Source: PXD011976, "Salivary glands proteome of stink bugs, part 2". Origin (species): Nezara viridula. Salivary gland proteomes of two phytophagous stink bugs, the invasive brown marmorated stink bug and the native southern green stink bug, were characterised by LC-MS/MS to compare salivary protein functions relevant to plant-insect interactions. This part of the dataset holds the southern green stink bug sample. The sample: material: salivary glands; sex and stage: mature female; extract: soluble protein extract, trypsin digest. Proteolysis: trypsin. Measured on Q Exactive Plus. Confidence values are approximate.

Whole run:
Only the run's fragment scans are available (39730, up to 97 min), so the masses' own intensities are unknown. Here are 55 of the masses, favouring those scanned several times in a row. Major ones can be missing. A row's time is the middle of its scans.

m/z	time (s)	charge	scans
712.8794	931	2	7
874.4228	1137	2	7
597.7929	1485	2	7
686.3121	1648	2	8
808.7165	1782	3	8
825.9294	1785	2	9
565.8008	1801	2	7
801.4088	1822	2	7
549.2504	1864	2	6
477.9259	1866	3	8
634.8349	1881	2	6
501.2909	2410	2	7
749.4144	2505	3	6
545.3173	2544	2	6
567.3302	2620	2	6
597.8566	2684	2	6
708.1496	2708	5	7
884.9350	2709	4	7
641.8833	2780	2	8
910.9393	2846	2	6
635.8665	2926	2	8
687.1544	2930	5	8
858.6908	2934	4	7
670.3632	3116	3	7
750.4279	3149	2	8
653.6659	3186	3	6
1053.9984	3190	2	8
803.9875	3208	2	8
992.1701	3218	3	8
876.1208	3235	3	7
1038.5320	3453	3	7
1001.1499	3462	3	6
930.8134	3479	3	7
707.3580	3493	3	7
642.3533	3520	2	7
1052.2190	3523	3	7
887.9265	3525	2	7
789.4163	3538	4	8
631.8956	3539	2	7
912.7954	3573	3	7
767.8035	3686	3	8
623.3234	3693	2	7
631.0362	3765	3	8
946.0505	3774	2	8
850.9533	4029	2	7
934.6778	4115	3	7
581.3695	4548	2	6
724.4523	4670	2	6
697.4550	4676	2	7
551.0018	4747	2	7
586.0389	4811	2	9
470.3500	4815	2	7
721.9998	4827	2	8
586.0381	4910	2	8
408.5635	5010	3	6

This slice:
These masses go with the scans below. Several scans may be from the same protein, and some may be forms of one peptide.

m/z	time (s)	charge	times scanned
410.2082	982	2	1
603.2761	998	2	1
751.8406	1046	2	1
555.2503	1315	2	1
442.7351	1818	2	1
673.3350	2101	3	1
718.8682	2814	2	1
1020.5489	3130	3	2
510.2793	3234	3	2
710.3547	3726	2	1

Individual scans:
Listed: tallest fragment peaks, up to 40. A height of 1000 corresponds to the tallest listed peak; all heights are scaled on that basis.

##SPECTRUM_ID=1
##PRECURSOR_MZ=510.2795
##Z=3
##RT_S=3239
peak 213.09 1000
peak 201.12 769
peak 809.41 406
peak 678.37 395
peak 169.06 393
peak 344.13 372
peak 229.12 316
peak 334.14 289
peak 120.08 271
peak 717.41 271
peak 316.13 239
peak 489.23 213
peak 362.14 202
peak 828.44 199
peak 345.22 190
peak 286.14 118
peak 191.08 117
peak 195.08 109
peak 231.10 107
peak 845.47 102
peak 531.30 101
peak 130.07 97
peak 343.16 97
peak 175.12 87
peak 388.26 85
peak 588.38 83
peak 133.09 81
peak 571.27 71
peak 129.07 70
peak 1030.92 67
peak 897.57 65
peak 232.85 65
Candidates, best first:
1. DLLDNIQESLLQK [0.99]
Fragment annotation:
201.12 a2
229.12 b2
717.41 y6
828.44 y7-NH3
845.47 y7
343.16 int. LDN
388.26 y3
588.38 y5
571.27 b5

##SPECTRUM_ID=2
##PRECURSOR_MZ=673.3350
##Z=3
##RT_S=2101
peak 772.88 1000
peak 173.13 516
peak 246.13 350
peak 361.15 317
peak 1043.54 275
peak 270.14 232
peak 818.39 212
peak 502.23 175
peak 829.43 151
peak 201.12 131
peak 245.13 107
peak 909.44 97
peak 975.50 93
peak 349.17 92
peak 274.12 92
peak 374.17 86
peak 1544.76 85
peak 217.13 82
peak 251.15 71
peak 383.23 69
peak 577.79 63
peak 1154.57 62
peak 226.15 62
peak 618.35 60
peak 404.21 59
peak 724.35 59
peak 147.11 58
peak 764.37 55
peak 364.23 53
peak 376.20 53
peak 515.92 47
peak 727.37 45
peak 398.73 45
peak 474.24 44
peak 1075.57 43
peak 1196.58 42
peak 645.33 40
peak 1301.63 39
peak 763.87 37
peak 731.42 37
Candidates, best first:
1. SLC(cam)IPFEQPKPGISDSDK [0.90]
Fragment annotation:
772.88 y14^2
173.13 a2
246.13 int. LC(cam)-CO
361.15 b3
1043.54 y10
818.39 y8
502.23 int. PFEQ
829.43 y15^2
201.12 b2
245.13 int. PF
909.44 y16^2
349.17 y3
274.12 int. LC(cam)
374.17 int. PFE
1544.76 y14
217.13 int. PF-CO
577.79 y11-NH3^2
1154.57 y11-NH3
226.15 int. PK
724.35 y13^2
147.11 y1
764.37 y14-NH3^2
727.37 int. PFEQPK
474.24 b4
763.87 y14-H2O^2
Probably co-isolated: IHIPPPSAQVDEITIAGEK, charge 3, m/z 672.36; its peaks: b2 251.15, b3 364.23, y4 404.21, y6 618.35, y9 975.50

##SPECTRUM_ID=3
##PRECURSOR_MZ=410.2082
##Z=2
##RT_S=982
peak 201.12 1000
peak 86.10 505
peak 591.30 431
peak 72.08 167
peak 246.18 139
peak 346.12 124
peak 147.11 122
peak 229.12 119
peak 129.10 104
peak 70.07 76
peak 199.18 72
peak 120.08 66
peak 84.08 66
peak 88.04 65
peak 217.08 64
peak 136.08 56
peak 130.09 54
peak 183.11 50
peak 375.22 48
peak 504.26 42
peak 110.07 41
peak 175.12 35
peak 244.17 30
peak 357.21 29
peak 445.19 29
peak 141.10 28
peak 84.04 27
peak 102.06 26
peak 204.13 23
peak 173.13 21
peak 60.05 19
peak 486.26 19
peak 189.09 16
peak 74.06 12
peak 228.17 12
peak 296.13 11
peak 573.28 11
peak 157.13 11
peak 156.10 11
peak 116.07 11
Candidates, best first:
1. DLSEEVK [0.85]
2. other [0.15]
Fragment annotation:
201.12 a2
86.10 L/I immonium
591.30 y5
72.08 V immonium
246.18 y2
346.12 int. SEE
147.11 y1
229.12 b2
129.10 y1-H2O
84.08 K-NH3 immonium
88.04 a1
217.08 int. SE
130.09 y1-NH3
375.22 y3
504.26 y4
357.21 y3-H2O
445.19 b4
84.04 E-H2O immonium
102.06 E immonium
60.05 S immonium
486.26 y4-H2O
189.09 int. SE-CO
228.17 y2-H2O
573.28 y5-H2O

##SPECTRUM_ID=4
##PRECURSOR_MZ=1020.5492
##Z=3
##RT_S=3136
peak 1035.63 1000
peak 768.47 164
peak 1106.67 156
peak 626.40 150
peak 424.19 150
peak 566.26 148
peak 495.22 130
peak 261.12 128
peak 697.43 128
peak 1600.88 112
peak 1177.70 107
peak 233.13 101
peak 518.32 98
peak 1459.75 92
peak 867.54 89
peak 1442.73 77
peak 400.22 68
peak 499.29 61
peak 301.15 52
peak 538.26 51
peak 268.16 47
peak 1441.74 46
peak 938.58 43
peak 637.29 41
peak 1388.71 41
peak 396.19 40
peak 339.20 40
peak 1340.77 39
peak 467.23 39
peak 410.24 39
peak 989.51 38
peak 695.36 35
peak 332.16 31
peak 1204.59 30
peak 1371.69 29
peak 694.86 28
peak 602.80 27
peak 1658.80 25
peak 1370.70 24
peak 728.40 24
Candidates, best first:
1. TAQVVQTNFNTLAAPYYAAPAVAAPVLAAR [0.99]
Fragment annotation:
1035.63 y11
768.47 y8
1106.67 y12
626.40 y6
424.19 int. PYY
566.26 int. PYYAA
495.22 int. APYY
261.12 int. PY
697.43 y7
1600.88 y16
1177.70 y13
233.13 int. PY-CO
518.32 y11^2
1459.75 b14
867.54 y9
1442.73 b14-NH3
400.22 b4
499.29 b5
301.15 b3
268.16 int. PAV
1441.74 b14-H2O
938.58 y10
1388.71 b13
339.20 int. APAV
1340.77 y14
410.24 int. PAVAA
989.51 b9
332.16 int. APY
1204.59 b11
1371.69 b13-NH3
1370.70 b13-H2O
728.40 b7

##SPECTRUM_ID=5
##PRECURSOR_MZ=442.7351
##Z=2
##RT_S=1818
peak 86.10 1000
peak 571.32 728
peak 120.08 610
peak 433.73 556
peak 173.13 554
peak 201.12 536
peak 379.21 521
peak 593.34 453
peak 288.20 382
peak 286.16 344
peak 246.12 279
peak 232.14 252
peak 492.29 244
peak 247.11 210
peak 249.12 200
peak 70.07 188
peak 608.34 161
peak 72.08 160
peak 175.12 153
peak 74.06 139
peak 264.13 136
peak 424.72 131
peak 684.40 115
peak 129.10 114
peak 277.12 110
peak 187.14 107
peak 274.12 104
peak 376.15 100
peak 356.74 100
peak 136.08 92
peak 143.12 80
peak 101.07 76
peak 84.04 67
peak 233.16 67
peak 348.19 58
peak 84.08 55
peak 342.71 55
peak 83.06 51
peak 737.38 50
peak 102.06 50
Candidates, best first:
1. QYTLFGR [0.99]
Fragment annotation:
86.10 L/I immonium
120.08 F immonium
433.73 prec-H2O^2
379.21 y3
593.34 y5
232.14 y2
492.29 y4
175.12 y1
74.06 T immonium
264.13 a2
274.12 b2-H2O
376.15 b3-NH3
136.08 Y immonium
101.07 a1
84.04 Q-NH3 immonium

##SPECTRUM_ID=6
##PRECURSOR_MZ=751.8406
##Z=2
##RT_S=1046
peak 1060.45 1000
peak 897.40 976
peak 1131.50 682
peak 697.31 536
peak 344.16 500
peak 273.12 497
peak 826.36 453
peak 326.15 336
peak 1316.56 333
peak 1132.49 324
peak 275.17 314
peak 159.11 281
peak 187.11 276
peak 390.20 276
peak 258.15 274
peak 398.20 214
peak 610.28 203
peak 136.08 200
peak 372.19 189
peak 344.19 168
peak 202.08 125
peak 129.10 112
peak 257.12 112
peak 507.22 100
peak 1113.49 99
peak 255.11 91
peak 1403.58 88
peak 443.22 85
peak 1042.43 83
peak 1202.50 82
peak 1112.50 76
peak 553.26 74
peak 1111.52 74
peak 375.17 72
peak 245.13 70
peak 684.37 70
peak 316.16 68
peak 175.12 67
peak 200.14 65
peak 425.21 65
Candidates, best first: no confident match

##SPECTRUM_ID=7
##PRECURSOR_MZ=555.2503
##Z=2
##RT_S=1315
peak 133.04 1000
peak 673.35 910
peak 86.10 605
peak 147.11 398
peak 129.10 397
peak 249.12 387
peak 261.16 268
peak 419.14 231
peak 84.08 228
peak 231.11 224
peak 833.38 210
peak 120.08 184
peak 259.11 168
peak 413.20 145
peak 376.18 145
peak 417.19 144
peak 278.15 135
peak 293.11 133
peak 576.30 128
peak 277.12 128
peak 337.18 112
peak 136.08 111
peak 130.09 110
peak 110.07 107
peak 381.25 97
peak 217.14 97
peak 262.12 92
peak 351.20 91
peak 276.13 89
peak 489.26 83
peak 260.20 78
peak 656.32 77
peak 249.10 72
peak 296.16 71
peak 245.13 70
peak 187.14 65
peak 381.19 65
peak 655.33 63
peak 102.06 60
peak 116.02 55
Candidates, best first:
1. EFC(cam)PSLDNK [0.99]
Fragment annotation:
133.04 C(cam) immonium
673.35 y6
86.10 L/I immonium
147.11 y1
129.10 y1-H2O
249.12 a2
261.16 y2
419.14 b3-H2O
84.08 K-NH3 immonium
833.38 y7
120.08 F immonium
259.11 b2-H2O
413.20 int. PSLD
376.18 y3
417.19 y7^2
576.30 y5
277.12 b2
337.18 y6^2
130.09 y1-NH3
489.26 y4
656.32 y6-NH3
655.33 y6-H2O
102.06 a1

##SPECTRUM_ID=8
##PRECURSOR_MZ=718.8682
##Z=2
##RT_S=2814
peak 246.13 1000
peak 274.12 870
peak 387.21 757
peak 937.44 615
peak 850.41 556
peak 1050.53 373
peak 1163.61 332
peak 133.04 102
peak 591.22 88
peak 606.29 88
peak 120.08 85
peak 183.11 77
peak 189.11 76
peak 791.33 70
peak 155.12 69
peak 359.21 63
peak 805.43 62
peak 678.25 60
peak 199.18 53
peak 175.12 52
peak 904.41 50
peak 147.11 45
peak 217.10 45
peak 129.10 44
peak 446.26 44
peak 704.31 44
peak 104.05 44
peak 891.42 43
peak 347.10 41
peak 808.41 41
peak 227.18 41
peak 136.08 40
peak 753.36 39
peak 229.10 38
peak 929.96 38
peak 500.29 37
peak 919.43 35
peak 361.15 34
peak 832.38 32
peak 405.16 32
Candidates, best first:
1. C(cam)LLLSPFC(cam)GEIK [0.99]
Fragment annotation:
246.13 a2
274.12 b2
387.21 b3
937.44 y8
850.41 y7
1050.53 y9
1163.61 y10
133.04 a1
591.22 int. PFC(cam)GE
606.29 y5
120.08 F immonium
359.21 a3
199.18 int. LL-CO
147.11 y1
129.10 y1-H2O
446.26 y4
704.31 int. PFC(cam)GEI
347.10 int. C(cam)GE
227.18 int. LL
753.36 y6
500.29 b4
919.43 y8-H2O
405.16 int. PFC(cam)

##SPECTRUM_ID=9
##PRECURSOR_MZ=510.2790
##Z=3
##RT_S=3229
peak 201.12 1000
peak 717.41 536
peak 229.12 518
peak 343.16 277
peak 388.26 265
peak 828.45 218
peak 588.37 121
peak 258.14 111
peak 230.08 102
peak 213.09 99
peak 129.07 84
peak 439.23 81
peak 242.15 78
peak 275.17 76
The same precursor as scan 1 and at about the same time. The peaks in common include scan 1's b2, y3, y5 and y6.
Candidates, best first:
1. DLLDNIQESLLQK [0.90]
Fragment annotation:
201.12 a2
717.41 y6
229.12 b2
343.16 int. LDN
388.26 y3
828.45 y7-NH3
588.37 y5
258.14 y2-NH3
230.08 int. DN
242.15 int. IQ
275.17 y2

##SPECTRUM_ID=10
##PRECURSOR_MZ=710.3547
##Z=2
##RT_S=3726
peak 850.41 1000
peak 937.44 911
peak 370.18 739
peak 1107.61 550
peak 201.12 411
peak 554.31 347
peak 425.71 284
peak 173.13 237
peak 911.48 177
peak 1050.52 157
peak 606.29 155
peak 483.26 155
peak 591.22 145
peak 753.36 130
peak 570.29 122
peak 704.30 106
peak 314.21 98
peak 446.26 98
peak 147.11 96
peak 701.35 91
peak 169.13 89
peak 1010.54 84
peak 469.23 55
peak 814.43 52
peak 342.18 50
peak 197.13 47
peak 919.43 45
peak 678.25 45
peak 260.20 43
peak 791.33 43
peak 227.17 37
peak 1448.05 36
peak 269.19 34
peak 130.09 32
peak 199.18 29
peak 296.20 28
Compared with scan 8, this peptide measures about 17.03 Da lighter. Shared peaks include that scan's y1, y4, y5, y6, y7, y8 and y9. Moved by the same mass: that scan's b3 to 370.18, b4 to 483.26.
Candidates, best first:
1. C(pyrocam)LLLSPFC(cam)GEIK [0.70]
2. other [0.30]
Fragment annotation:
850.41 y7
937.44 y8
370.18 b3
201.12 int. LS
425.71 y7^2
173.13 int. LS-CO
1050.52 y9
606.29 y5
483.26 b4
591.22 int. PFC(cam)GE
753.36 y6
570.29 b5
704.30 int. PFC(cam)GEI
314.21 int. LLS
446.26 y4
147.11 y1
701.35 prec-H2O^2
469.23 y8^2
342.18 a3
919.43 y8-H2O
260.20 y2
227.17 int. LL
130.09 y1-NH3
199.18 int. LL-CO
296.20 int. LLS-H2O

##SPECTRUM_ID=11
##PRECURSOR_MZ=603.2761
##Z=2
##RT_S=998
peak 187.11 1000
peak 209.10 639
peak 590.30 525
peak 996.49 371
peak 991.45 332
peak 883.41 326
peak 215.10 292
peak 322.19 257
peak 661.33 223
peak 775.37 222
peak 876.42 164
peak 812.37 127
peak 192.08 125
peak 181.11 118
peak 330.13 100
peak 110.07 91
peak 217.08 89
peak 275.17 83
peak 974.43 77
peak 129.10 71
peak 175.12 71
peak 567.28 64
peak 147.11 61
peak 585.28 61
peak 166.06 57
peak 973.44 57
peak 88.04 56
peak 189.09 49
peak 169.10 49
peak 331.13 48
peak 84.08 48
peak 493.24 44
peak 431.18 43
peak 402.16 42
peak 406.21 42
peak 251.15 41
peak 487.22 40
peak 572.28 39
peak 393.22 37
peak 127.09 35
Candidates, best first:
1. DVDTNAPSMGAK [0.99]
Fragment annotation:
187.11 a2
590.30 y6
991.45 y10
215.10 b2
661.33 y7
775.37 y8
876.42 y9
330.13 b3
217.08 int. DT
275.17 y3
974.43 y10-NH3
129.10 y1-H2O
147.11 y1
973.44 y10-H2O
88.04 a1
189.09 int. DT-CO
169.10 int. AP
331.13 int. DTN
84.08 K-NH3 immonium
493.24 y5
431.18 b4
402.16 int. DTNA
406.21 y4
487.22 y10-H2O^2
Probably co-isolated: AHLASQYMQR, charge 2, m/z 602.80; its peaks: y1 175.12, b2 209.10, b3 322.19, b4 393.22, y6 812.37, y7 883.41, y8 996.49

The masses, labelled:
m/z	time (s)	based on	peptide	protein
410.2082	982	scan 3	DLSEEVK	-
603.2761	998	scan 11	DVDTNAPSMGAK	Prolyl-tRNA synthetase (A0A9P0H018)
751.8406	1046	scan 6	unknown	-
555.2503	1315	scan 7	EFC(cam)PSLDNK	Prolyl-tRNA synthetase (A0A9P0H018)
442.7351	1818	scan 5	QYTLFGR	Prolyl-tRNA synthetase (A0A9P0H018)
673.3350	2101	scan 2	SLC(cam)IPFEQPKPGISDSDK	Prolyl-tRNA synthetase (A0A9P0H018)
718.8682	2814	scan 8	C(cam)LLLSPFC(cam)GEIK	Prolyl-tRNA synthetase (A0A9P0H018)
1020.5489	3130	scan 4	TAQVVQTNFNTLAAPYYAAPAVAAPVLAAR	Neuropeptide (A0A9P0MGJ1)
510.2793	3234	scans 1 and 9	DLLDNIQESLLQK	Prolyl-tRNA synthetase (A0A9P0H018)
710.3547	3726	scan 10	C(pyrocam)LLLSPFC(cam)GEIK (uncertain)	Prolyl-tRNA synthetase (A0A9P0H018), if the peptide is right

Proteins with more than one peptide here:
- Scans 1, 2, 5, 7, 8, 9 and 11: 6 peptides of Prolyl-tRNA synthetase (NEZAVI_LOCUS3256, A0A9P0H018). These scans cover residues 1603-1615, 1632-1652, 1667-1696 and 1708-1714 of its 1716 residues. Scan 10 may belong here too.